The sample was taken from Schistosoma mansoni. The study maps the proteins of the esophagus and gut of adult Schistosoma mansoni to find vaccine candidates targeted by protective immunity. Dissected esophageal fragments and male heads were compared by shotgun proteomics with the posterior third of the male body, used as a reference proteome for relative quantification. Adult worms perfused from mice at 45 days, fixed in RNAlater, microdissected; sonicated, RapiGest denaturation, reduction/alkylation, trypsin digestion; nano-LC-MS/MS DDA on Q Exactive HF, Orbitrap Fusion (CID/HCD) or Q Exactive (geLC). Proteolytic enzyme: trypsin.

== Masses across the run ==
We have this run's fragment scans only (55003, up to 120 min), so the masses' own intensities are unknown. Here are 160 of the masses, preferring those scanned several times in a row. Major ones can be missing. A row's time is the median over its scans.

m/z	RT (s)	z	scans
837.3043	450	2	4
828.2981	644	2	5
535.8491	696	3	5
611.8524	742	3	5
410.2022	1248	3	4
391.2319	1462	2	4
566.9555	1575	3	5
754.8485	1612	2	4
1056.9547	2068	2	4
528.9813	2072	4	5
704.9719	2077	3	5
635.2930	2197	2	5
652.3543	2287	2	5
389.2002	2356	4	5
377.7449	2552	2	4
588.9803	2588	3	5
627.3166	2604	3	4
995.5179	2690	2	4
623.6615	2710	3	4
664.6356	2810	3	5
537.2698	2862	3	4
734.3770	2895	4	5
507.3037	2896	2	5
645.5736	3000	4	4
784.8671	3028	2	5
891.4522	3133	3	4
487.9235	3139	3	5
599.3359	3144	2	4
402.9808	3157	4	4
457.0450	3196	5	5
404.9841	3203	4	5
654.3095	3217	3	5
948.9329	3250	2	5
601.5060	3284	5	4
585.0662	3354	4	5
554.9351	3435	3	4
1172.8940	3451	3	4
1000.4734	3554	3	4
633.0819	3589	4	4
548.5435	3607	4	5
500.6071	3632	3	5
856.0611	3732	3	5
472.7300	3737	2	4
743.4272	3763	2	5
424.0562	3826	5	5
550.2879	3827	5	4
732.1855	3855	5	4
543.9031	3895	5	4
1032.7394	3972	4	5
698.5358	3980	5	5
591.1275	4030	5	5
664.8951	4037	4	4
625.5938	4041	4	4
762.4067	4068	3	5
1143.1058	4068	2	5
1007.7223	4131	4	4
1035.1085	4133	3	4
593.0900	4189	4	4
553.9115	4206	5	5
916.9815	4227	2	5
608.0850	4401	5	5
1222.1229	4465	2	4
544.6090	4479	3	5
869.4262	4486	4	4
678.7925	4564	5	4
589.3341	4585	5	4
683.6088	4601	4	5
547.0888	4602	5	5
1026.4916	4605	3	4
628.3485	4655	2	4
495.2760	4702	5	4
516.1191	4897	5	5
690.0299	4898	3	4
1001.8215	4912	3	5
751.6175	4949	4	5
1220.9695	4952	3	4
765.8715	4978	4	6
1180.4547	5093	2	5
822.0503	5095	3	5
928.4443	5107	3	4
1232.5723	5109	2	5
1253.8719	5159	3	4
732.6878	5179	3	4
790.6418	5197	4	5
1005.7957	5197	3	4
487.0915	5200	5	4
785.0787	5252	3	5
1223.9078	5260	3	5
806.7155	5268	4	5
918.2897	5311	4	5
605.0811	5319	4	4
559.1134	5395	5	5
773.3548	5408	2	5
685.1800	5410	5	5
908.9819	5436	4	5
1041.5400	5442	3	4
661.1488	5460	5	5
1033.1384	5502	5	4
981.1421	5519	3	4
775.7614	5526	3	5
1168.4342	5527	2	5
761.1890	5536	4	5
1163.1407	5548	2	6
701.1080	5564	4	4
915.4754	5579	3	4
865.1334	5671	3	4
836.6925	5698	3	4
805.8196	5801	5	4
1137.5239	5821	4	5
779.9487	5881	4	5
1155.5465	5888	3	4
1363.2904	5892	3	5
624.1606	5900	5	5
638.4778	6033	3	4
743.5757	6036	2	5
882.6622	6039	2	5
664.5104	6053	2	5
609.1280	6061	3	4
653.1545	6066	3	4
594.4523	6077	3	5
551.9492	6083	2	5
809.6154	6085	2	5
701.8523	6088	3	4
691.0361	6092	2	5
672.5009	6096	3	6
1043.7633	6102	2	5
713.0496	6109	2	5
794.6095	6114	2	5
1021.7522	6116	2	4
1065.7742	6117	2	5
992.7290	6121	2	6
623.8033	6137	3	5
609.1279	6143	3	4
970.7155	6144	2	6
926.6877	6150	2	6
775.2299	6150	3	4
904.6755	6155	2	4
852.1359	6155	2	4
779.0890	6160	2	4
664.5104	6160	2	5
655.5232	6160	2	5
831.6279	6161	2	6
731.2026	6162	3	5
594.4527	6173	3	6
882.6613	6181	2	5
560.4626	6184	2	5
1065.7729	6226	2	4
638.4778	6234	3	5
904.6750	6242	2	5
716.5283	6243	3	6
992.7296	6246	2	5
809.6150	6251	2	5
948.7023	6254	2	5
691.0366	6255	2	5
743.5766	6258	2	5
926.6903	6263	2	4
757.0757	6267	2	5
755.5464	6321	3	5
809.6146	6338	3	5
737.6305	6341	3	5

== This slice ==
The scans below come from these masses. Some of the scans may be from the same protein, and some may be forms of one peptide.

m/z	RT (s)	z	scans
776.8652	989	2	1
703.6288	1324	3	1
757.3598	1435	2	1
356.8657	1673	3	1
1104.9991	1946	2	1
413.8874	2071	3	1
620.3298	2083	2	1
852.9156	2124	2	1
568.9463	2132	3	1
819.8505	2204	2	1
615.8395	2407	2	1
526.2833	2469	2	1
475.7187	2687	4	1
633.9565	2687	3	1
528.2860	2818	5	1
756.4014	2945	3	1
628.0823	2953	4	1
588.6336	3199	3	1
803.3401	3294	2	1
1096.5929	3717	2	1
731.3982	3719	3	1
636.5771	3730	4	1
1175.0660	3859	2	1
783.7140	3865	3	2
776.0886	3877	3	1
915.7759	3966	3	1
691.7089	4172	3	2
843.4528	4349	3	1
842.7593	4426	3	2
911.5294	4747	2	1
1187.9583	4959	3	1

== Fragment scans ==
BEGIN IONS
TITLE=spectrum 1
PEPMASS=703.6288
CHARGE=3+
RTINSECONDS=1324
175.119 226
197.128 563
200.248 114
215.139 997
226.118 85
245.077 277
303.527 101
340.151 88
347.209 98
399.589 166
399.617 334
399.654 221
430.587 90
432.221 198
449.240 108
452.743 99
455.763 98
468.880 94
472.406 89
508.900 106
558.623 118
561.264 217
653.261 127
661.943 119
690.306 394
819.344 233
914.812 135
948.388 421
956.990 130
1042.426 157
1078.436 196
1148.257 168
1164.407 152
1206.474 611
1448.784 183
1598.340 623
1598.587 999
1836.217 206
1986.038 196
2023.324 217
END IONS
Candidates: {"EIDESSNKEEEEEEQER": "90%"}
Fragment matches: a(2)+ (215.139) | y(9)+ (1206.474) | y(7)+ (948.388) | y(5)+ (690.306) | y(6)+ (819.344) | y(1)+ (175.119) | y(4)+ (561.264) | y(3)+ (432.221) | b(3)-H2O+ (340.151)

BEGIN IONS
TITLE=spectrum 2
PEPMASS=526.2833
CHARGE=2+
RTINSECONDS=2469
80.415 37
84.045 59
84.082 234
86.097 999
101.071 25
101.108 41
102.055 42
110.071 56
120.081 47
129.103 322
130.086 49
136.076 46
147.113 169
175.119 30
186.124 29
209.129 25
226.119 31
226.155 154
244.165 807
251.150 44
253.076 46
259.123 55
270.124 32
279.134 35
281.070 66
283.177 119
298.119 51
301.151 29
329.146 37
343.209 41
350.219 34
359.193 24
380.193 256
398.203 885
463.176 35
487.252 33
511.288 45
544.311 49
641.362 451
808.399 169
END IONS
Candidates: {"(pyro)-QWIPGKDPK": "99%"}
Fragment matches: Imm-L/I (86.097) | int(PGKD) (398.203) | y(2)+ (244.165) | y(6)+ (641.362) | y(1)-H2O+ (129.103) | Imm-K-NH3 (84.082) | b(7)+ (808.399) | y(1)+ (147.113) | y(2)-H2O+ (226.155) | int(PGK) (283.177) | a(1)+ (84.045) | b(2)+ (298.119) | y(5)+ (544.311) | y(1)-NH3+ (130.086) | Imm-K (101.108) | a(2)+ (270.124) | int(GKD) (301.151) | int(GK) (186.124) | Imm-Q (101.071) | y(3)+ (359.193)

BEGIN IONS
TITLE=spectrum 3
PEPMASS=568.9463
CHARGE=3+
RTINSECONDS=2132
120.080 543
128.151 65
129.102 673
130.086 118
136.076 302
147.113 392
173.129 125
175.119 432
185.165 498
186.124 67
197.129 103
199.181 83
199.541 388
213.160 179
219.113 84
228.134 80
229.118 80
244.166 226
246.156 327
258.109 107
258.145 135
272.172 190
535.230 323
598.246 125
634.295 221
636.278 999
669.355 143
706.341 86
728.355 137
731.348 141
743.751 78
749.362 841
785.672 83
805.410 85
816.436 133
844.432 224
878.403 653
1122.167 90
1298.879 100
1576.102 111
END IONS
Candidates: {"IVQEGSNVELTC(cam)EAR": "99%"}
Fragment matches: y(5)+ (636.278) | y(6)+ (749.362) | y(7)+ (878.403) | a(2)+ (185.165) | y(1)+ (175.119) | y(2)+ (246.156) | y(4)+ (535.230) | b(2)+ (213.160) | y(6)-H2O+ (731.348) | b(7)+ (728.355) | int(QE) (258.109) | int(VE) (229.118) | int(VQ) (228.134)

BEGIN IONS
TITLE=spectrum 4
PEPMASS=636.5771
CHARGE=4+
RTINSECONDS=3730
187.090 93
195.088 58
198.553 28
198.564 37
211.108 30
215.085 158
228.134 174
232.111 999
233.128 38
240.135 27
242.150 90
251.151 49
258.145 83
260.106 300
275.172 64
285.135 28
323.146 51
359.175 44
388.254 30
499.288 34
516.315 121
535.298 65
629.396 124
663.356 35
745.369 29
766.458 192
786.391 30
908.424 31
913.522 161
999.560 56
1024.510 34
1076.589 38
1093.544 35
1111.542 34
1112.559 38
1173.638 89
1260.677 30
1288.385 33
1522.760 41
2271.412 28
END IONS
Candidates: {"C(cam)VVQIGHQVFDSPYFHIQLQK": "99%"}
Fragment matches: a(2)+ (232.111) | b(2)+ (260.106) | y(6)+ (766.458) | int(VQ) (228.134) | y(7)+ (913.522) | y(5)+ (629.396) | y(4)+ (516.315) | int(QI) (242.150) | y(9)+ (1173.638) | y(2)-NH3+ (258.145) | y(2)+ (275.172) | int(GH) (195.088) | int(GHQ) (323.146) | int(HI) (251.151) | b(3)+ (359.175) | y(12)+ (1522.760) | y(8)+ (1076.589) | y(4)-NH3+ (499.288) | y(3)+ (388.254) | int(PYFHIQ) (786.391) | y(10)+ (1260.677) | int(FH) (285.135)

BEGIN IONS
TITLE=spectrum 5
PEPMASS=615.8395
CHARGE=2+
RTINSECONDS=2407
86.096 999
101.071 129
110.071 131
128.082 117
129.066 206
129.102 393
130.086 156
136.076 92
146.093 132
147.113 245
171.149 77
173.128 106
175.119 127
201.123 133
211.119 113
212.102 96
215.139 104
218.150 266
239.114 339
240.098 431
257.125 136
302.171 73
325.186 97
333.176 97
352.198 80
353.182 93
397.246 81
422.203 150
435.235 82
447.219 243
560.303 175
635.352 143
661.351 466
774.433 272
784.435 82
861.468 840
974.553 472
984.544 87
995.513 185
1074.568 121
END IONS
Candidates: {"QQISLTINDAK": "99%"}
Fragment matches: Imm-L/I (86.096) | y(8)+ (861.468) | y(9)+ (974.553) | y(6)+ (661.351) | b(2)-NH3+ (240.098) | y(1)-H2O+ (129.102) | b(2)-H2O+ (239.114) | y(7)+ (774.433) | y(2)+ (218.150) | y(1)+ (147.113) | y(4)+ (447.219) | b(9)-H2O+ (995.513) | y(5)+ (560.303) | y(1)-NH3+ (130.086) | b(2)+ (257.125) | y(2)-NH3+ (201.123) | a(1)+ (101.071) | int(LT) (215.139) | y(3)+ (333.176) | b(3)-NH3+ (353.182) | b(3)-H2O+ (352.198) | int(SLT) (302.171)

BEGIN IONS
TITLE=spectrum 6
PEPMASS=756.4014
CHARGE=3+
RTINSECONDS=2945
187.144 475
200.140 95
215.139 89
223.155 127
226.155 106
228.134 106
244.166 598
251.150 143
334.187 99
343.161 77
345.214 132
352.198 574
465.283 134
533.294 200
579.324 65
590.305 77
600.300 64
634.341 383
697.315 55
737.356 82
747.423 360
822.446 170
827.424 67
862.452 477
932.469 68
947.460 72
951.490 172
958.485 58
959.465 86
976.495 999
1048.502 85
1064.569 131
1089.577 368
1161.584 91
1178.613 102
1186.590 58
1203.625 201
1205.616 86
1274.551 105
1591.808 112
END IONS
Candidates: {"TIHINKDELNLNDLTSTTPK": "99%"}
Fragment matches: y(9)+ (976.495) | y(2)+ (244.166) | b(3)+ (352.198) | y(8)+ (862.452) | a(2)+ (187.144) | y(6)+ (634.341) | y(10)+ (1089.577) | y(7)+ (747.423) | y(11)+ (1203.625) | y(5)+ (533.294) | b(8)+ (951.490) | b(7)+ (822.446) | int(IH) (251.150) | b(4)+ (465.283) | y(3)+ (345.214) | b(9)+ (1064.569) | int(IH-CO) (223.155) | y(2)-H2O+ (226.155) | int(IN) (228.134) | b(10)+ (1178.613) | b(3)-H2O+ (334.187) | int(IN-CO) (200.140) | b(10)-NH3+ (1161.584) | b(2)+ (215.139) | y(9)-NH3+ (959.465) | int(LND) (343.161) | b(5)+ (579.324) | y(11)-NH3+ (1186.590)

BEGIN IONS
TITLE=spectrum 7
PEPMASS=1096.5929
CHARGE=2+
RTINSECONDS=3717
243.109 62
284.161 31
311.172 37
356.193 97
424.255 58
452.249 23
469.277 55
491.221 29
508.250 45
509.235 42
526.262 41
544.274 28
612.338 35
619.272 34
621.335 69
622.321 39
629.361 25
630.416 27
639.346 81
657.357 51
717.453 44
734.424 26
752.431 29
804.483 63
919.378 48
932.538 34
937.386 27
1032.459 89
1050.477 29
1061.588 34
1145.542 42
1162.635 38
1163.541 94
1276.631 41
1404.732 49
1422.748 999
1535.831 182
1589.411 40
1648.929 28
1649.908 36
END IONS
Candidates: {"STIGGQLLPYTEQSSGSIIIK": "90%"}
Fragment matches: y(13)+ (1422.748) | y(14)+ (1535.831) | int(IGGQ) (356.193) | b(7)-H2O+ (639.346) | y(8)+ (804.483) | int(GGQ) (243.109) | b(7)+ (657.357) | y(13)-H2O+ (1404.732) | y(7)+ (717.453) | b(6)-H2O+ (526.262) | y(11)+ (1162.635) | y(10)+ (1061.588) | y(9)+ (932.538) | int(PYTEQ) (619.272) | b(3)-H2O+ (284.161) | b(8)-H2O+ (752.431) | y(15)+ (1648.929) | b(6)+ (544.274) | y(6)+ (630.416) | a(7)+ (629.361)

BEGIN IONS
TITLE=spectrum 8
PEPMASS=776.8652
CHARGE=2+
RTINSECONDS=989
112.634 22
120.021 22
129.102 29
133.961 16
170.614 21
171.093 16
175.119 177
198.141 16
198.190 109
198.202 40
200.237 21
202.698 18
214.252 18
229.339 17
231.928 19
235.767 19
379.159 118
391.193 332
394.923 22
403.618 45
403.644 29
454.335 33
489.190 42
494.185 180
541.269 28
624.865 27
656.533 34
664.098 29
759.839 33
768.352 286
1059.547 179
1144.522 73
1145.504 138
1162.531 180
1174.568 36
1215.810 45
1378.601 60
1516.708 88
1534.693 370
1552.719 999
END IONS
Candidates: {"QLDDAEKKPDSER and a sodium ion in place of a proton (+21.982 Da), position not fixed by the fragments": "40%"}
Fragment matches: precursor+ (1552.719) | y(3)+ (391.193) | precursor-NH3++ (768.352) | b(4)+ (494.185) | b(10)+ (1162.531) | y(9)+ (1059.547) | y(1)+ (175.119) | b(10)-NH3+ (1145.504) | b(3)+ (379.159) | b(10)-H2O+ (1144.522) | b(12)+ (1378.601) | y(4)-NH3+ (489.190) | y(10)+ (1174.568)

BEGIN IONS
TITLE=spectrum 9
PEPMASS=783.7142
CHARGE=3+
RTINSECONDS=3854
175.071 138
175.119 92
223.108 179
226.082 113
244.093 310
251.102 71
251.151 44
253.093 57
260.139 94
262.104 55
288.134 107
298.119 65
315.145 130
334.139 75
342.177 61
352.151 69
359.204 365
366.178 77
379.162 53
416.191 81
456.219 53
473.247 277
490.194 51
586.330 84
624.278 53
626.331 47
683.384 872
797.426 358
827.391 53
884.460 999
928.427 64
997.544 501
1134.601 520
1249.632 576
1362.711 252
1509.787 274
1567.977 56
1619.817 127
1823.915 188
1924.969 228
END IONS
Candidates: {"SSSYTWQFIDHLSNPINPSR": "99%"}
Fragment matches: y(8)+ (884.460) | y(6)+ (683.384) | y(11)+ (1249.632) | y(10)+ (1134.601) | y(9)+ (997.544) | y(3)+ (359.204) | y(7)+ (797.426) | b(3)-H2O+ (244.093) | y(4)+ (473.247) | y(13)+ (1509.787) | y(12)+ (1362.711) | y(16)+ (1924.969) | y(15)+ (1823.915) | int(SY-CO) (223.108) | b(2)+ (175.071) | int(WQ) (315.145) | y(14)-H2O+ (1619.817) | int(TW) (288.134) | int(TW-CO) (260.139) | y(1)+ (175.119) | y(5)+ (586.330) | int(TWQ) (416.191) | int(IDH) (366.178) | int(SYT-H2O) (334.139) | int(SY) (251.102) | int(SYT) (352.151) | y(3)-NH3+ (342.177) | int(DH) (253.093) | b(3)+ (262.104) | y(4)-NH3+ (456.219) | int(HL) (251.151)

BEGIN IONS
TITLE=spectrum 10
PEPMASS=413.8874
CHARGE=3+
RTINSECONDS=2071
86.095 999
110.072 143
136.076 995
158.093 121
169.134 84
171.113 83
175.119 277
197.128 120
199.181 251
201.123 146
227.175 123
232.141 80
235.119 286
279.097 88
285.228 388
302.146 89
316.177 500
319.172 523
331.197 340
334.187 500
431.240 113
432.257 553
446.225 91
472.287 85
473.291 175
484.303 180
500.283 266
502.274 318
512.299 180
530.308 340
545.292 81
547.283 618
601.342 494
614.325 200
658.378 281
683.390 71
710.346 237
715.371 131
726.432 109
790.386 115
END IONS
Candidates: {"HPVPVYDISGR": "99%"}
Fragment matches: Imm-L/I (86.095) | Imm-Y (136.076) | y(5)+ (547.283) | y(4)+ (432.257) | y(3)+ (319.172) | b(3)+ (334.187) | b(3)-H2O+ (316.177) | b(5)+ (530.308) | b(2)+ (235.119) | y(1)+ (175.119) | y(6)+ (710.346) | b(5)-H2O+ (512.299) | int(IS) (201.123) | Imm-H (110.072) | y(1)-NH3+ (158.093) | int(PV) (197.128) | b(7)-H2O+ (790.386) | b(4)+ (431.240) | y(3)-NH3+ (302.146) | int(YD) (279.097) | int(PV-CO) (169.134) | y(2)+ (232.141)

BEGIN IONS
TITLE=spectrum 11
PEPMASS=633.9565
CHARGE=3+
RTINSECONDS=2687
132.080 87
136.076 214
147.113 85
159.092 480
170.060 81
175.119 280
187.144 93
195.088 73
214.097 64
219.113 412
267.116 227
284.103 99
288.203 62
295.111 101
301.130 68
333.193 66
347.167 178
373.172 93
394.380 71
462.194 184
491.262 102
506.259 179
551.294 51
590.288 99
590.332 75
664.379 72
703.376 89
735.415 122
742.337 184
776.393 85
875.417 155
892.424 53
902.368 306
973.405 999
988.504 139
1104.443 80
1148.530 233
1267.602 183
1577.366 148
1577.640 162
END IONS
Candidates: {"WNAWGHC(cam)IGDIKDGDR": "99%"}
Fragment matches: Imm-W (159.092) | y(1)+ (175.119) | y(10)+ (1148.530) | y(4)+ (462.194) | y(3)+ (347.167) | y(8)+ (875.417) | y(9)+ (988.504) | y(5)+ (590.288) | b(2)-NH3+ (284.103) | y(6)+ (703.376) | b(2)+ (301.130)
Likely interfering peptide: VSNHLLAASDDGEVSAWK [z=3] - y(1)+ (147.113) | y(2)+ (333.193) | y(4)+ (491.262) | b(5)+ (551.294) | y(5)+ (590.332) | b(6)+ (664.379) | b(7)+ (735.415) | y(7)+ (776.393)

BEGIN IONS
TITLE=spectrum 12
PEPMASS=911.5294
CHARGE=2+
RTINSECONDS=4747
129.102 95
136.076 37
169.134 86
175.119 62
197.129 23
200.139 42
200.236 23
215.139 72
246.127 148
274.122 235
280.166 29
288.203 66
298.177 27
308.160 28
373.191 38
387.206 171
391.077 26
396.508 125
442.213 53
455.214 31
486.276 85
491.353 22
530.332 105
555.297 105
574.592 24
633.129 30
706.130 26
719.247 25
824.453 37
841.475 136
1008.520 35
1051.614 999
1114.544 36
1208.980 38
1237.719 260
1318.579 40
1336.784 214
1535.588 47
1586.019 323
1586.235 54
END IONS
Candidates: {"C(cam)IIVVSVPIPVDIELR": "99%"}
Fragment matches: y(9)+ (1051.614) | y(11)+ (1237.719) | b(2)+ (274.122) | y(12)+ (1336.784) | b(3)+ (387.206) | a(2)+ (246.127) | y(7)+ (841.475) | y(4)+ (530.332) | int(VP-CO) (169.134) | b(4)+ (486.276) | y(2)+ (288.203) | y(1)+ (175.119) | y(7)-NH3+ (824.453) | int(VP) (197.129)

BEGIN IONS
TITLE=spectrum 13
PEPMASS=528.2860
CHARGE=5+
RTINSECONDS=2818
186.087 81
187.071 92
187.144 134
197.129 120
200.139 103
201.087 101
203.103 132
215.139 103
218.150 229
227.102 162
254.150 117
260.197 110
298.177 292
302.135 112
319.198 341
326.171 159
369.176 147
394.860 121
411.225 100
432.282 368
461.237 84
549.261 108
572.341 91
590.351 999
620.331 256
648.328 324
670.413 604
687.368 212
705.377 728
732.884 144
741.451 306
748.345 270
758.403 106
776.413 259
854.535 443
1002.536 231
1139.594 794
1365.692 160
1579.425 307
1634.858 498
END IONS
Candidates: {"KRYEPSQLHPEVIGLNADGTLTAK": "90%"}
Fragment matches: y(6)+ (590.351) | b(9)+ (1139.594) | y(7)+ (705.377) | b(14)+ (1634.858) | y(4)+ (432.282) | y(3)+ (319.198) | y(8)+ (776.413) | b(8)+ (1002.536) | y(2)+ (218.150) | y(7)-H2O+ (687.368) | int(EP) (227.102) | b(11)+ (1365.692) | int(PEV) (326.171) | b(12)++ (732.884) | int(TL-CO) (187.144) | int(TL-H2O) (197.129) | y(8)-H2O+ (758.403) | int(TL) (215.139) | y(2)-H2O+ (200.139) | int(AD) (187.071) | y(6)-H2O+ (572.341) | int(NA) (186.087)

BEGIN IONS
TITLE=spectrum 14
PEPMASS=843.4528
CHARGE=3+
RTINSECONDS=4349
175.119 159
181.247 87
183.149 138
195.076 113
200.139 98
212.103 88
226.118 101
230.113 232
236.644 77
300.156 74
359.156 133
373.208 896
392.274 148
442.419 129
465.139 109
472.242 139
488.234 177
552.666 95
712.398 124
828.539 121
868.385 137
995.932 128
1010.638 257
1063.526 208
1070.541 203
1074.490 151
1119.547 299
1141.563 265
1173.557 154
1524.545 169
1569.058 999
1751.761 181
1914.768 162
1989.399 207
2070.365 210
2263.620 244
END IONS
Candidates: {"TQEILKDNQILIGWQFIDPEK": "90%"}
Fragment matches: y(3)+ (373.208) | y(9)+ (1119.547) | b(2)+ (230.113) | b(9)+ (1070.541) | y(4)+ (488.234) | b(4)+ (472.242) | b(3)+ (359.156) | b(2)-H2O+ (212.103)

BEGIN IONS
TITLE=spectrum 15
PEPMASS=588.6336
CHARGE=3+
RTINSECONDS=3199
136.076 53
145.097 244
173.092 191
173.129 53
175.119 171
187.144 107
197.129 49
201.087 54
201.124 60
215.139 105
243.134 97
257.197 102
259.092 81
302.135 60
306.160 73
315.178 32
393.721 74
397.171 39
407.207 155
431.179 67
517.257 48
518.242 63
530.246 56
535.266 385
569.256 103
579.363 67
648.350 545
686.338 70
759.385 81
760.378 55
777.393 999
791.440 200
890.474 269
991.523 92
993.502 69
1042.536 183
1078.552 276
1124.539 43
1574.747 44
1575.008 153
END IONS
Candidates: {"TAEEVGVSTIELQTMR": "99%"}
Fragment matches: y(6)+ (777.393) | y(5)+ (648.350) | y(4)+ (535.266) | y(9)+ (1078.552) | y(7)+ (890.474) | a(2)+ (145.097) | b(2)+ (173.092) | y(1)+ (175.119) | y(3)+ (407.207) | int(TI-CO) (187.144) | int(TI) (215.139) | b(6)-H2O+ (569.256) | int(IE) (243.134) | y(8)+ (991.523) | y(6)-H2O+ (759.385) | int(EE) (259.092) | y(2)+ (306.160) | b(7)+ (686.338) | b(4)+ (431.179) | y(4)-NH3+ (518.242) | b(3)+ (302.135) | b(5)+ (530.246) | int(AE) (201.087) | int(TI-H2O) (197.129) | y(4)-H2O+ (517.257)

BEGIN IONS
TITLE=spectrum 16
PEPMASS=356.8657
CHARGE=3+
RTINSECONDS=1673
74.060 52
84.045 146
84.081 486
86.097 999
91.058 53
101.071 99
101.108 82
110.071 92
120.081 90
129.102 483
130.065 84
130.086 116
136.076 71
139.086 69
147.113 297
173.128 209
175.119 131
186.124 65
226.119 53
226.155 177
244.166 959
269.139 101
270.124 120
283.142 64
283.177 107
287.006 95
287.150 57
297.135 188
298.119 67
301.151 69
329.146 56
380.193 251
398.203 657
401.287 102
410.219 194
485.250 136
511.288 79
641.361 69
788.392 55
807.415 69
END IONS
Compared with scan 2, the neutral mass is about 17.02 Da heavier. The peaks in common include scan 2's y(1)+, y(2)+ and y(6)+.
Candidates: {"QWIPGKDPK": "90%"}
Fragment matches: Imm-L/I (86.097) | y(2)+ (244.166) | int(PGKD) (398.203) | Imm-K-NH3 (84.081) | y(1)-H2O+ (129.102) | y(1)+ (147.113) | b(3)-H2O+ (410.219) | b(2)-H2O+ (297.135) | y(2)-H2O+ (226.155) | Imm-Q-NH3 (84.045) | y(1)-NH3+ (130.086) | int(PGK) (283.177) | a(1)+ (101.071) | Imm-K (101.108) | y(6)+ (641.361) | b(7)-H2O+ (807.415) | int(GKD) (301.151) | b(2)-NH3+ (298.119) | int(GK) (186.124) | a(2)+ (287.150) | y(1)++ (74.060)

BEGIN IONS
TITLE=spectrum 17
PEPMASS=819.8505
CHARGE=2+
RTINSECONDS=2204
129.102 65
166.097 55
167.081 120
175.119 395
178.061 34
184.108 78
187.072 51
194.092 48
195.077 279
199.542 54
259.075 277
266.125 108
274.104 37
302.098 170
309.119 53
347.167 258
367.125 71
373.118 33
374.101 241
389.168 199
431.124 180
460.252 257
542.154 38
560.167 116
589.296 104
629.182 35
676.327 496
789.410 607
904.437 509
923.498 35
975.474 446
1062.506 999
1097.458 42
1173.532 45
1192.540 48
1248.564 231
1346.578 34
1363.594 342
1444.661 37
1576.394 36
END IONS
Candidates: {"QM(ox)DGESADISEIGDR": "99%"}
Fragment matches: y(10)+ (1062.506) | y(7)+ (789.410) | y(8)+ (904.437) | y(6)+ (676.327) | y(9)+ (975.474) | y(1)+ (175.119) | y(13)+ (1363.594) | b(2)-NH3+ (259.075) | y(3)+ (347.167) | y(4)+ (460.252) | b(3)-NH3+ (374.101) | y(12)+ (1248.564) | b(4)-NH3+ (431.124) | int(DGE) (302.098) | b(5)-NH3+ (560.167) | y(5)+ (589.296) | int(GE) (187.072) | y(11)-H2O+ (1173.532) | int(GES) (274.104) | y(13)-NH3+ (1346.578) | b(3)-H2O+ (373.118)

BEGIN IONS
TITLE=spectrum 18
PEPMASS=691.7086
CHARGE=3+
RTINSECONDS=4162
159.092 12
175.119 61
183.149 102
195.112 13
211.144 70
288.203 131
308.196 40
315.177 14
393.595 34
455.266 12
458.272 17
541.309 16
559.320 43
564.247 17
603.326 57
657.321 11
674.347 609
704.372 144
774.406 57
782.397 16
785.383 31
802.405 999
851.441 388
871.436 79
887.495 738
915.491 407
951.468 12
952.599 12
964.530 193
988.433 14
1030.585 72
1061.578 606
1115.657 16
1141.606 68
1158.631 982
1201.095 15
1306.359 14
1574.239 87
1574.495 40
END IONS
Candidates: {"RLTSTDQIPPLFTWELR": "99%"}
Fragment matches: b(7)+ (802.405) | y(9)+ (1158.631) | a(8)+ (887.495) | b(6)+ (674.347) | y(8)+ (1061.578) | b(8)+ (915.491) | y(6)+ (851.441) | y(7)+ (964.530) | y(5)+ (704.372) | y(2)+ (288.203) | int(IP-CO) (183.149) | int(IP) (211.144) | y(9)-NH3+ (1141.606) | y(1)+ (175.119) | y(4)+ (603.326) | a(7)+ (774.406) | b(5)+ (559.320) | int(IPP) (308.196) | b(7)-NH3+ (785.383) | b(4)+ (458.272) | int(FTWE) (564.247) | b(5)-H2O+ (541.309) | int(PP) (195.112) | int(PPLF) (455.266) | Imm-W (159.092) | b(6)-NH3+ (657.321)

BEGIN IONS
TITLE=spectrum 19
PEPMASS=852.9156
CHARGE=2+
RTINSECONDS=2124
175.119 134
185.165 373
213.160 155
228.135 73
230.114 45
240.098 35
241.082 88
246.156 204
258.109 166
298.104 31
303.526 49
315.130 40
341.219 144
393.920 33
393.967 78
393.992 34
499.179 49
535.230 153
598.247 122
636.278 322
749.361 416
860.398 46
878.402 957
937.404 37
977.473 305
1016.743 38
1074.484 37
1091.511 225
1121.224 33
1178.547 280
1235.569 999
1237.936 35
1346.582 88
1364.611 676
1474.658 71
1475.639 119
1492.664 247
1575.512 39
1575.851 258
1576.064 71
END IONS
Same neutral mass as scan 3, in a different charge state and at about the same time. Shared peaks include that scan's b(2)+, y(1)+, y(2)+, y(4)+, y(5)+, y(6)+ and y(7)+.
Candidates: {"IVQEGSNVELTC(cam)EAR": "99%"}
Fragment matches: y(11)+ (1235.569) | y(7)+ (878.402) | y(12)+ (1364.611) | y(6)+ (749.361) | a(2)+ (185.165) | y(5)+ (636.278) | y(8)+ (977.473) | y(10)+ (1178.547) | y(13)+ (1492.664) | y(9)+ (1091.511) | y(2)+ (246.156) | int(QE) (258.109) | b(2)+ (213.160) | y(4)+ (535.230) | b(3)+ (341.219) | y(1)+ (175.119) | y(13)-NH3+ (1475.639) | int(VQ) (228.135) | y(13)-H2O+ (1474.658) | y(7)-H2O+ (860.398) | int(QE-CO) (230.114) | int(QEG) (315.130) | y(9)-NH3+ (1074.484) | int(QE-H2O) (240.098)

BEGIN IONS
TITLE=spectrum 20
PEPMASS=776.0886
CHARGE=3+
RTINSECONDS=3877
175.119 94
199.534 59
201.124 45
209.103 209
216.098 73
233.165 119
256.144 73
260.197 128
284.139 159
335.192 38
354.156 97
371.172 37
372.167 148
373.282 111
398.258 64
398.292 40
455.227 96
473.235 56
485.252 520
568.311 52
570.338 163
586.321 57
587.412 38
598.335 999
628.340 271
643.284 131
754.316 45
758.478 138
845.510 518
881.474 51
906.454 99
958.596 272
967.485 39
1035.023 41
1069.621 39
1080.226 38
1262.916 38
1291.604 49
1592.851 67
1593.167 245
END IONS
Candidates: {"HAYLIPWSSNAQISGNTLILK": "99%"}
Fragment matches: b(5)+ (598.335) | b(4)+ (485.252) | y(8)+ (845.510) | y(9)+ (958.596) | b(2)+ (209.103) | y(11)-H2O++ (570.338) | int(PW) (284.139) | b(3)+ (372.167) | y(7)+ (758.478) | int(PWSSNA) (643.284) | y(2)+ (260.197) | y(3)+ (373.282) | b(3)-H2O+ (354.156) | int(PW-CO) (256.144) | int(NT) (216.098) | b(7)+ (881.474) | int(IS) (201.124) | y(10)-NH3+ (1069.621) | y(5)+ (587.412) | int(PWS) (371.172)

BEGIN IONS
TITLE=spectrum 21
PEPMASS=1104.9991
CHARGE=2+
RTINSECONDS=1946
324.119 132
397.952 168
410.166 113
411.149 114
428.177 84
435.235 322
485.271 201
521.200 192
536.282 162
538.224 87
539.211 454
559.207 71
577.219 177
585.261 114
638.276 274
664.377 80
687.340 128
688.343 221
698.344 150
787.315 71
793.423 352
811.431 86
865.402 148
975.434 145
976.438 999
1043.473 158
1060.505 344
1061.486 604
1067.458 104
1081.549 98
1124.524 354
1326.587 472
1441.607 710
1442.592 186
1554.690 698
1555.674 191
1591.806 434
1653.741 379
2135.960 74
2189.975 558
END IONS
Candidates: {"QPDSQVIDSDSEDEKTPYR": "99%"}
Fragment matches: y(12)+ (1441.607) | y(13)+ (1554.690) | y(11)+ (1326.587) | b(5)-NH3+ (539.211) | y(9)+ (1124.524) | y(6)+ (793.423) | y(3)+ (435.235) | b(6)-NH3+ (638.276) | y(4)+ (536.282) | b(8)-H2O+ (865.402) | b(3)-NH3+ (324.119) | b(4)-NH3+ (411.149) | b(4)-H2O+ (410.166) | b(10)-H2O+ (1067.458) | b(5)-H2O+ (538.224) | b(4)+ (428.177) | y(5)+ (664.377)

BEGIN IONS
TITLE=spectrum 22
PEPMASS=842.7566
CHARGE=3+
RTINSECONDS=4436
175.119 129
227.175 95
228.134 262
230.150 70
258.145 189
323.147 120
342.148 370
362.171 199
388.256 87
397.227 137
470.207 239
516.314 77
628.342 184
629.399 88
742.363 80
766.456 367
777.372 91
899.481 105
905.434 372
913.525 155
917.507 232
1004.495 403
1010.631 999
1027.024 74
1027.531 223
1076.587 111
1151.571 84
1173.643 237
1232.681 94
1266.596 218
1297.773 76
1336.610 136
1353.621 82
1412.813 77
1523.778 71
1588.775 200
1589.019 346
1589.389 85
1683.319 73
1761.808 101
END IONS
Relative to scan 4, the neutral mass is about 17.03 Da lighter. Recurring here: that scan's y(3)+, y(4)+, y(5)+, y(6)+, y(7)+, y(8)+ and y(9)+. Shifted by that mass: that scan's b(3)+ to 342.148.
Candidates: {"C(pyrocam)VVQIGHQVFDSPYFHIQLQK": "70%"}
Fragment matches: b(9)+ (1004.495) | b(8)+ (905.434) | b(3)+ (342.148) | y(6)+ (766.456) | int(VQ) (228.134) | b(4)+ (470.207) | y(9)+ (1173.643) | b(11)+ (1266.596) | int(VFD) (362.171) | y(2)-NH3+ (258.145) | y(7)+ (913.525) | b(12)-NH3+ (1336.610) | int(GHQ) (323.147) | y(8)+ (1076.587) | b(7)+ (777.372) | y(5)+ (629.399) | y(3)+ (388.256) | b(10)+ (1151.571) | b(12)+ (1353.621) | y(4)+ (516.314)

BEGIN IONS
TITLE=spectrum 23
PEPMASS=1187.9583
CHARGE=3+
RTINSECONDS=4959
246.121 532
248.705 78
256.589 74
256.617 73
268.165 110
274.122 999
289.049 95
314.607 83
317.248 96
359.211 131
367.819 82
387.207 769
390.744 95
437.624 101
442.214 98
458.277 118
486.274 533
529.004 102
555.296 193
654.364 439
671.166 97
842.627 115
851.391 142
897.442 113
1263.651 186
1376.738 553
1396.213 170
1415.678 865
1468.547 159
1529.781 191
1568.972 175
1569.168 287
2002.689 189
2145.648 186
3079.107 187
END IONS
Compared with scan 12, this peptide measures about 1739.81 Da heavier. The peaks in common include scan 12's b(2)+, b(3)+ and b(4)+.
Candidates: {"C(cam)IIVVSVPIPVDIELRDDLPPIQEYGSSYFK": "60%"}
Fragment matches: b(2)+ (274.122) | y(12)+ (1415.678) | b(3)+ (387.207) | b(4)+ (486.274) | b(6)-H2O+ (654.364) | y(27)-H2O++ (1529.781) | y(24)++ (1396.213) | y(7)+ (851.391) | a(3)+ (359.211) | a(4)+ (458.277)

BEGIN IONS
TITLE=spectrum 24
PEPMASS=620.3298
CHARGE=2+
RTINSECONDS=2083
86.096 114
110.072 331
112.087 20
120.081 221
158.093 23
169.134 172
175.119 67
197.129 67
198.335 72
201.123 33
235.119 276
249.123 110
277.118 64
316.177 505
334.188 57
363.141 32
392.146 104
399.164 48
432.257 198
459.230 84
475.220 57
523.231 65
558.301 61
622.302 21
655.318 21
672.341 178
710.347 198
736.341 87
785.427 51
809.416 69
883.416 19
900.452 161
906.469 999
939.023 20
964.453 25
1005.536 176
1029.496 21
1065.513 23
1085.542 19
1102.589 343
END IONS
The same neutral mass as scan 10, at another charge and at about the same time. The peaks in common include that scan's b(2)+, b(3)+, y(1)+, y(4)+ and y(6)+.
Candidates: {"HPVPVYDISGR": "99%"}
Fragment matches: y(8)+ (906.469) | b(3)-H2O+ (316.177) | y(10)+ (1102.589) | Imm-H (110.072) | b(2)+ (235.119) | y(6)+ (710.347) | y(4)+ (432.257) | y(9)+ (1005.536) | int(PV-CO) (169.134) | Imm-L/I (86.096) | y(7)+ (809.416) | int(PV) (197.129) | y(1)+ (175.119) | b(3)+ (334.188) | int(PVYD) (475.220) | int(IS) (201.123) | y(1)-NH3+ (158.093) | Imm-R-NH3 (112.087)
Likely interfering peptide: FEDINVSNM(ox)R [z=2] - b(2)+ (277.118) | b(3)+ (392.146) | y(4)+ (523.231) | y(5)+ (622.302) | y(6)+ (736.341) | y(8)+ (964.453)

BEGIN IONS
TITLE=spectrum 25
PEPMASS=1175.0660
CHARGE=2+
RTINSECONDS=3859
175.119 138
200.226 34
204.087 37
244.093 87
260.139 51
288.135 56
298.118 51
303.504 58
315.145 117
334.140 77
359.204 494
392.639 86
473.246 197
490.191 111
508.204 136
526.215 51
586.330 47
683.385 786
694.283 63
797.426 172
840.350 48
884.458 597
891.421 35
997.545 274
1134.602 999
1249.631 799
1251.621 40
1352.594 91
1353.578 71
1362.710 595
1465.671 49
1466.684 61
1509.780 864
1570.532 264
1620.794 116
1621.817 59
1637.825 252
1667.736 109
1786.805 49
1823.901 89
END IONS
The same neutral mass as scan 9, at another charge and at about the same time. The peaks in common include scan 9's y(7)+, y(8)+, y(9)+, y(10)+, y(11)+, y(12)+, y(13)+ and y(15)+.
Candidates: {"SSSYTWQFIDHLSNPINPSR": "99%"}
Fragment matches: y(10)+ (1134.602) | y(13)+ (1509.780) | y(11)+ (1249.631) | y(6)+ (683.385) | y(8)+ (884.458) | y(12)+ (1362.710) | y(3)+ (359.204) | y(9)+ (997.545) | y(14)+ (1637.825) | y(4)+ (473.246) | y(7)+ (797.426) | y(1)+ (175.119) | b(5)-H2O+ (508.204) | int(WQ) (315.145) | b(11)+ (1352.594) | y(15)+ (1823.901) | b(3)-H2O+ (244.093) | b(6)-H2O+ (694.283) | b(12)+ iso1 (1466.684) | int(TW) (288.135) | int(TW-CO) (260.139) | b(5)+ (526.215) | b(12)+ (1465.671) | b(7)+ (840.350) | y(5)+ (586.330)

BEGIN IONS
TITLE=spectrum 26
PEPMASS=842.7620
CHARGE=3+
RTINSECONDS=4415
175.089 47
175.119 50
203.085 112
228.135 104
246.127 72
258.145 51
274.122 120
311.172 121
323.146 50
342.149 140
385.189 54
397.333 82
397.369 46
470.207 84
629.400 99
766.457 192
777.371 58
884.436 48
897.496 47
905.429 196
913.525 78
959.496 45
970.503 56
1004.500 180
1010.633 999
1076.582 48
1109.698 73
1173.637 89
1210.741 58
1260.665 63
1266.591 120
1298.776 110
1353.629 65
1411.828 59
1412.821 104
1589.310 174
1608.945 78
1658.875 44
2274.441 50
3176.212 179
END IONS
Candidates: {"C(pyrocam)VVQIGHQVFDSPYFHIQLQK": "45%"}
Fragment matches: b(8)+ (905.429) | y(6)+ (766.457) | b(9)+ (1004.500) | b(3)+ (342.149) | b(11)+ (1266.591) | y(5)+ (629.400) | y(9)+ (1173.637) | b(4)+ (470.207) | y(7)+ (913.525) | b(12)+ (1353.629) | y(10)+ (1260.665) | b(7)+ (777.371) | y(2)-NH3+ (258.145) | int(GHQ) (323.146) | y(8)+ (1076.582)

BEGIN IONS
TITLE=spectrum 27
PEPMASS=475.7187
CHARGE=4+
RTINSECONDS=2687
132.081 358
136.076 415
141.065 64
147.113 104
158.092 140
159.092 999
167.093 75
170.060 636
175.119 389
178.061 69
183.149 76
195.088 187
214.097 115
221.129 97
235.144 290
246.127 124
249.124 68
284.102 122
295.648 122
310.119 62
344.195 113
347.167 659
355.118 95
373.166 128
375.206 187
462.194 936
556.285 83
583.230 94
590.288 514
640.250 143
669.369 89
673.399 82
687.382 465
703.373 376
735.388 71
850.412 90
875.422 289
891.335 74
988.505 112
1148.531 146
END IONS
Same neutral mass as scan 11, in a different charge state and at about the same time. Recurring here: that scan's y(1)+, y(3)+, y(4)+, y(5)+, y(6)+, y(8)+, y(9)+ and y(10)+.
Candidates: {"WNAWGHC(cam)IGDIKDGDR": "99%"}
Fragment matches: Imm-W (159.092) | y(4)+ (462.194) | y(3)+ (347.167) | y(5)+ (590.288) | y(1)+ (175.119) | y(6)+ (703.373) | y(8)+ (875.422) | int(GH) (195.088) | y(10)+ (1148.531) | y(1)-NH3+ (158.092) | b(2)-NH3+ (284.102) | y(5)++ (295.648) | y(9)+ (988.505) | int(GHC(cam)) (355.118) | int(GH-CO) (167.093)

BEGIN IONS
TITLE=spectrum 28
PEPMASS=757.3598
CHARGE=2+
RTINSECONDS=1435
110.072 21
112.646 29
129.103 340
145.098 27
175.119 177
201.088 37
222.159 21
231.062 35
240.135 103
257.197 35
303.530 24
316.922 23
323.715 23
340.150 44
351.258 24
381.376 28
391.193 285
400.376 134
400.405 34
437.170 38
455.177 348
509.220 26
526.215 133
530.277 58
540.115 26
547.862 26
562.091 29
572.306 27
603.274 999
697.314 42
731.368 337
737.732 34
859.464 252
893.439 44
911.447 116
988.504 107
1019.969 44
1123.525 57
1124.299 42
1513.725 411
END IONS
Candidates: {"(pyro)-QLDDAEKKPDSER": "99%"}
Fragment matches: y(5)+ (603.274) | b(4)+ (455.177) | y(6)+ (731.368) | y(3)+ (391.193) | y(7)+ (859.464) | y(1)+ (175.119) | b(5)+ (526.215) | b(8)+ (911.447) | y(8)+ (988.504) | y(9)++ (530.277) | b(10)+ (1123.525) | b(8)-H2O+ (893.439) | b(3)+ (340.150) | b(4)-H2O+ (437.170) | int(AE) (201.088) | int(KK) (257.197) | int(DD) (231.062)

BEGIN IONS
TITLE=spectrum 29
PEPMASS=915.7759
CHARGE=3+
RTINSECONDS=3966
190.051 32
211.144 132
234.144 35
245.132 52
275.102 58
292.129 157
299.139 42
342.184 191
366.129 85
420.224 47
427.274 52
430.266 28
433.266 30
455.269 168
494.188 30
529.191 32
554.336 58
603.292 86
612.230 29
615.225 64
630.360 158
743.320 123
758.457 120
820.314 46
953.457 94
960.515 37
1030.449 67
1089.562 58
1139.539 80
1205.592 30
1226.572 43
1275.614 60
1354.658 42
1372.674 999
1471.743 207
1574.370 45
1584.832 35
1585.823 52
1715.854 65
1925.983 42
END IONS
Candidates: {"YQSDYYPIMIVPADESDKPIWSK": "99%"}
Fragment matches: y(12)+ (1372.674) | y(13)+ (1471.743) | int(PIM) (342.184) | int(PIMI) (455.269) | y(5)+ (630.360) | b(2)+ (292.129) | int(PI) (211.144) | y(6)+ (758.457) | int(SDY) (366.129) | b(8)+ (1030.449) | y(15)+ (1715.854) | int(PADESD) (615.225) | y(11)+ (1275.614) | b(2)-NH3+ (275.102) | y(9)+ (1089.562) | int(PIMIV) (554.336) | y(14)+ iso1 (1585.823) | int(IM) (245.132) | y(3)+ (420.224) | b(6)+ (820.314) | y(12)-H2O+ (1354.658) | y(8)+ (960.515) | y(2)+ (234.144) | y(14)+ (1584.832) | int(SDYY) (529.191) | b(4)+ (494.188)

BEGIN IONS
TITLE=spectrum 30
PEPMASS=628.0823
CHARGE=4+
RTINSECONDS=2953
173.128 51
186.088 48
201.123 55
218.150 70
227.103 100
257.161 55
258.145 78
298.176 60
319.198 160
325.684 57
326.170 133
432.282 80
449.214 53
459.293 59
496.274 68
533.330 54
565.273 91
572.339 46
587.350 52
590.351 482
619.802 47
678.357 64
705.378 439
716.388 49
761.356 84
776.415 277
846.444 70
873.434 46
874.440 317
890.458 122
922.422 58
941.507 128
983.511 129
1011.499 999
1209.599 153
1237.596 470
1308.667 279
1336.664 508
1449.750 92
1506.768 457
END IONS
Against scan 13, this peptide measures about 128.09 Da lighter. The peaks in common include that scan's y(2)+, y(3)+, y(4)+, y(6)+, y(7)+ and y(8)+. Shifted by that mass: scan 13's b(8)+ to 874.440 (b(7)+ here), b(9)+ to 1011.499 (b(8)+ here), b(11)+ to 1237.596 (b(10)+ here), b(14)+ to 1506.768 (b(13)+ here).
Candidates: {"RYEPSQLHPEVIGLNADGTLTAK": "99%"}
Fragment matches: b(8)+ (1011.499) | b(11)+ (1336.664) | y(6)+ (590.351) | b(10)+ (1237.596) | b(13)+ (1506.768) | y(7)+ (705.378) | b(7)+ (874.440) | a(11)+ (1308.667) | y(8)+ (776.415) | y(3)+ (319.198) | a(10)+ (1209.599) | int(PEV) (326.170) | a(8)+ (983.511) | y(9)+ (890.458) | int(EP) (227.103) | b(12)+ (1449.750) | b(6)+ (761.356) | y(4)+ (432.282) | y(2)+ (218.150) | a(7)+ (846.444) | int(PEVIG) (496.274) | y(2)-NH3+ (201.123) | y(5)+ (533.330) | b(3)+ (449.214) | int(NA) (186.088) | y(9)-NH3+ (873.434) | y(6)-H2O+ (572.339)

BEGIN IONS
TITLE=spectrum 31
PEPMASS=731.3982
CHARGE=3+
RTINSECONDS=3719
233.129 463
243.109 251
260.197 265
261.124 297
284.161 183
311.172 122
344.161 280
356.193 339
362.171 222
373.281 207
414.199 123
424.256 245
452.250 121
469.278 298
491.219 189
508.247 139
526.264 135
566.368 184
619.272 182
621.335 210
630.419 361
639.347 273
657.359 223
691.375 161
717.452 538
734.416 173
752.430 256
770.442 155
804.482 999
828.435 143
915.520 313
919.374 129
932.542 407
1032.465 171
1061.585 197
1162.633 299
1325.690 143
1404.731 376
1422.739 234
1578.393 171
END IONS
Same neutral mass as scan 7, in a different charge state and at about the same time. Shared peaks include scan 7's b(7)+, y(6)+, y(7)+, y(8)+, y(9)+, y(10)+, y(11)+ and y(13)+.
Candidates: {"STIGGQLLPYTEQSSGSIIIK": "99%"}
Fragment matches: y(8)+ (804.482) | y(7)+ (717.452) | int(PY-CO) (233.129) | y(9)+ (932.542) | y(13)-H2O+ (1404.731) | y(6)+ (630.419) | int(IGGQ) (356.193) | y(9)-NH3+ (915.520) | y(11)+ (1162.633) | int(PY) (261.124) | int(PYT-H2O) (344.161) | b(7)-H2O+ (639.347) | y(2)+ (260.197) | b(8)-H2O+ (752.430) | int(GGQ) (243.109) | y(13)+ (1422.739) | b(7)+ (657.359) | int(PYT) (362.171) | y(3)+ (373.281) | y(10)+ (1061.585) | b(3)-H2O+ (284.161) | int(PYTEQ) (619.272) | b(8)+ (770.442) | y(12)+ (1325.690) | b(6)-H2O+ (526.264)

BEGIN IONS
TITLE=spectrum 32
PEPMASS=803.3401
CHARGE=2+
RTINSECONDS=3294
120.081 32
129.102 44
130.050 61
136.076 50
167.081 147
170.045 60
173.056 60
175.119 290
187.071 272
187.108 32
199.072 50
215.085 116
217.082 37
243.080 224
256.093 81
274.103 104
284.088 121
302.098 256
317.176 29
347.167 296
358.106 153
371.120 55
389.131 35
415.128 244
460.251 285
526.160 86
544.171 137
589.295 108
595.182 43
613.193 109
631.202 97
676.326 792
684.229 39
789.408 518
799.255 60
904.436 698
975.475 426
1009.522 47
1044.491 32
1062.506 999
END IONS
Against scan 17, this peptide measures about 33.02 Da lighter. Shared peaks include that scan's y(3)+, y(4)+, y(5)+, y(6)+, y(7)+, y(8)+, y(9)+ and y(10)+.
Candidates: {"(pyro)-QMDGESADISEIGDR": "99%"}
Fragment matches: y(10)+ (1062.506) | y(6)+ (676.326) | y(8)+ (904.436) | y(7)+ (789.408) | y(9)+ (975.475) | y(3)+ (347.167) | y(1)+ (175.119) | y(4)+ (460.251) | int(GE) (187.071) | int(DGE) (302.098) | b(4)+ (415.128) | b(2)+ (243.080) | b(3)+ (358.106) | b(5)+ (544.171) | int(DGE-H2O) (284.088) | a(2)+ (215.085) | b(6)-H2O+ (613.193) | y(5)+ (589.295) | int(GES) (274.103) | b(6)+ (631.202) | b(5)-H2O+ (526.160) | int(GES-H2O) (256.093) | b(8)-H2O+ (799.255) | int(DG) (173.056) | int(ES-H2O) (199.072) | b(7)-H2O+ (684.229) | int(ES) (217.082) | int(DGES) (389.131) | y(10)-H2O+ (1044.491)

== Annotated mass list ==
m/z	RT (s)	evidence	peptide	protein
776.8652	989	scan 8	QLDDAEKKPDSER with a sodium ion in place of a proton (+21.982 Da) (unlocalised) (only a guess)	Basement membrane-specific heparan sulfate proteoglycan core protein (A0A5K4F322), if the peptide is right
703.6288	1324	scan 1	EIDESSNKEEEEEEQER	Basement membrane-specific heparan sulfate proteoglycan core protein (A0A5K4F322)
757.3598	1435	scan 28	(pyro)-QLDDAEKKPDSER	Basement membrane-specific heparan sulfate proteoglycan core protein (A0A5K4F322)
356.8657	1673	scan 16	QWIPGKDPK	Basement membrane-specific heparan sulfate proteoglycan core protein (A0A5K4F322)
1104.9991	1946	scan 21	QPDSQVIDSDSEDEKTPYR	Basement membrane-specific heparan sulfate proteoglycan core protein (A0A5K4F322)
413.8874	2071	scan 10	HPVPVYDISGR	Basement membrane-specific heparan sulfate proteoglycan core protein (A0A5K4F322)
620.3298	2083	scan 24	HPVPVYDISGR	Basement membrane-specific heparan sulfate proteoglycan core protein (A0A5K4F322)
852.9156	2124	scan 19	IVQEGSNVELTC(cam)EAR	Basement membrane-specific heparan sulfate proteoglycan core protein (A0A5K4F322)
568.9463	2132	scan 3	IVQEGSNVELTC(cam)EAR	Basement membrane-specific heparan sulfate proteoglycan core protein (A0A5K4F322)
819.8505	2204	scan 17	QM(ox)DGESADISEIGDR	Basement membrane-specific heparan sulfate proteoglycan core protein (A0A5K4F322)
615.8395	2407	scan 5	QQISLTINDAK	Basement membrane-specific heparan sulfate proteoglycan core protein (A0A5K4F322)
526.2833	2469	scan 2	(pyro)-QWIPGKDPK	Basement membrane-specific heparan sulfate proteoglycan core protein (A0A5K4F322)
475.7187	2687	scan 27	WNAWGHC(cam)IGDIKDGDR	Basement membrane-specific heparan sulfate proteoglycan core protein (A0A5K4F322)
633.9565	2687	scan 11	WNAWGHC(cam)IGDIKDGDR	Basement membrane-specific heparan sulfate proteoglycan core protein (A0A5K4F322)
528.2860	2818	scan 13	KRYEPSQLHPEVIGLNADGTLTAK	Basement membrane-specific heparan sulfate proteoglycan core protein (A0A5K4F322)
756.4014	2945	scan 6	TIHINKDELNLNDLTSTTPK	Basement membrane-specific heparan sulfate proteoglycan core protein (A0A5K4F322)
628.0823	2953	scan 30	RYEPSQLHPEVIGLNADGTLTAK	Basement membrane-specific heparan sulfate proteoglycan core protein (A0A5K4F322)
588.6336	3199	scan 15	TAEEVGVSTIELQTMR	Basement membrane-specific heparan sulfate proteoglycan core protein (A0A5K4F322)
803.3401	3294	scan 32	(pyro)-QMDGESADISEIGDR	Basement membrane-specific heparan sulfate proteoglycan core protein (A0A5K4F322)
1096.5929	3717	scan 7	STIGGQLLPYTEQSSGSIIIK	Basement membrane-specific heparan sulfate proteoglycan core protein (A0A5K4F322)
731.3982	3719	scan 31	STIGGQLLPYTEQSSGSIIIK	Basement membrane-specific heparan sulfate proteoglycan core protein (A0A5K4F322)
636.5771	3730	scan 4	C(cam)VVQIGHQVFDSPYFHIQLQK	Basement membrane-specific heparan sulfate proteoglycan core protein (A0A5K4F322)
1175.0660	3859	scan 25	SSSYTWQFIDHLSNPINPSR	Basement membrane-specific heparan sulfate proteoglycan core protein (A0A5K4F322)
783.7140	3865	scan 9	SSSYTWQFIDHLSNPINPSR	Basement membrane-specific heparan sulfate proteoglycan core protein (A0A5K4F322)
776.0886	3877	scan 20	HAYLIPWSSNAQISGNTLILK	Basement membrane-specific heparan sulfate proteoglycan core protein (A0A5K4F322)
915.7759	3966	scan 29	YQSDYYPIMIVPADESDKPIWSK	Basement membrane-specific heparan sulfate proteoglycan core protein (A0A5K4F322)
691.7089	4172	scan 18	RLTSTDQIPPLFTWELR	Basement membrane-specific heparan sulfate proteoglycan core protein (A0A5K4F322)
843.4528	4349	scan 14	TQEILKDNQILIGWQFIDPEK	Basement membrane-specific heparan sulfate proteoglycan core protein (A0A5K4F322)
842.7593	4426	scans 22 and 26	C(pyrocam)VVQIGHQVFDSPYFHIQLQK (uncertain)	Basement membrane-specific heparan sulfate proteoglycan core protein (A0A5K4F322), if the peptide is right
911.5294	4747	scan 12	C(cam)IIVVSVPIPVDIELR	Basement membrane-specific heparan sulfate proteoglycan core protein (A0A5K4F322)
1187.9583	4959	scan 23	C(cam)IIVVSVPIPVDIELRDDLPPIQEYGSSYFK (uncertain)	Basement membrane-specific heparan sulfate proteoglycan core protein (A0A5K4F322), if the peptide is right

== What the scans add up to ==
- Scans 1, 2, 3, 4, 5, 6, 7, 9, 10, 11, 12, 13, 14, 15, 16, 17, 18, 19, 20, 21, 24, 25, 27, 28, 29, 30, 31 and 32: 21 peptides of Basement membrane-specific heparan sulfate proteoglycan core protein (A0A5K4F322). These scans cover residues 5394-5430, 5478-5497, 5540-5567, 5605-5642, 5650-5665, 5678-5698, 5733-5747, 5751-5792, 5804-5819, 5888-5902, 5989-5999, 6079-6095, 6111-6144, 6185-6204 and 6235-6250 of its 6807 residues. Scans 8, 22, 23 and 26 may belong here too.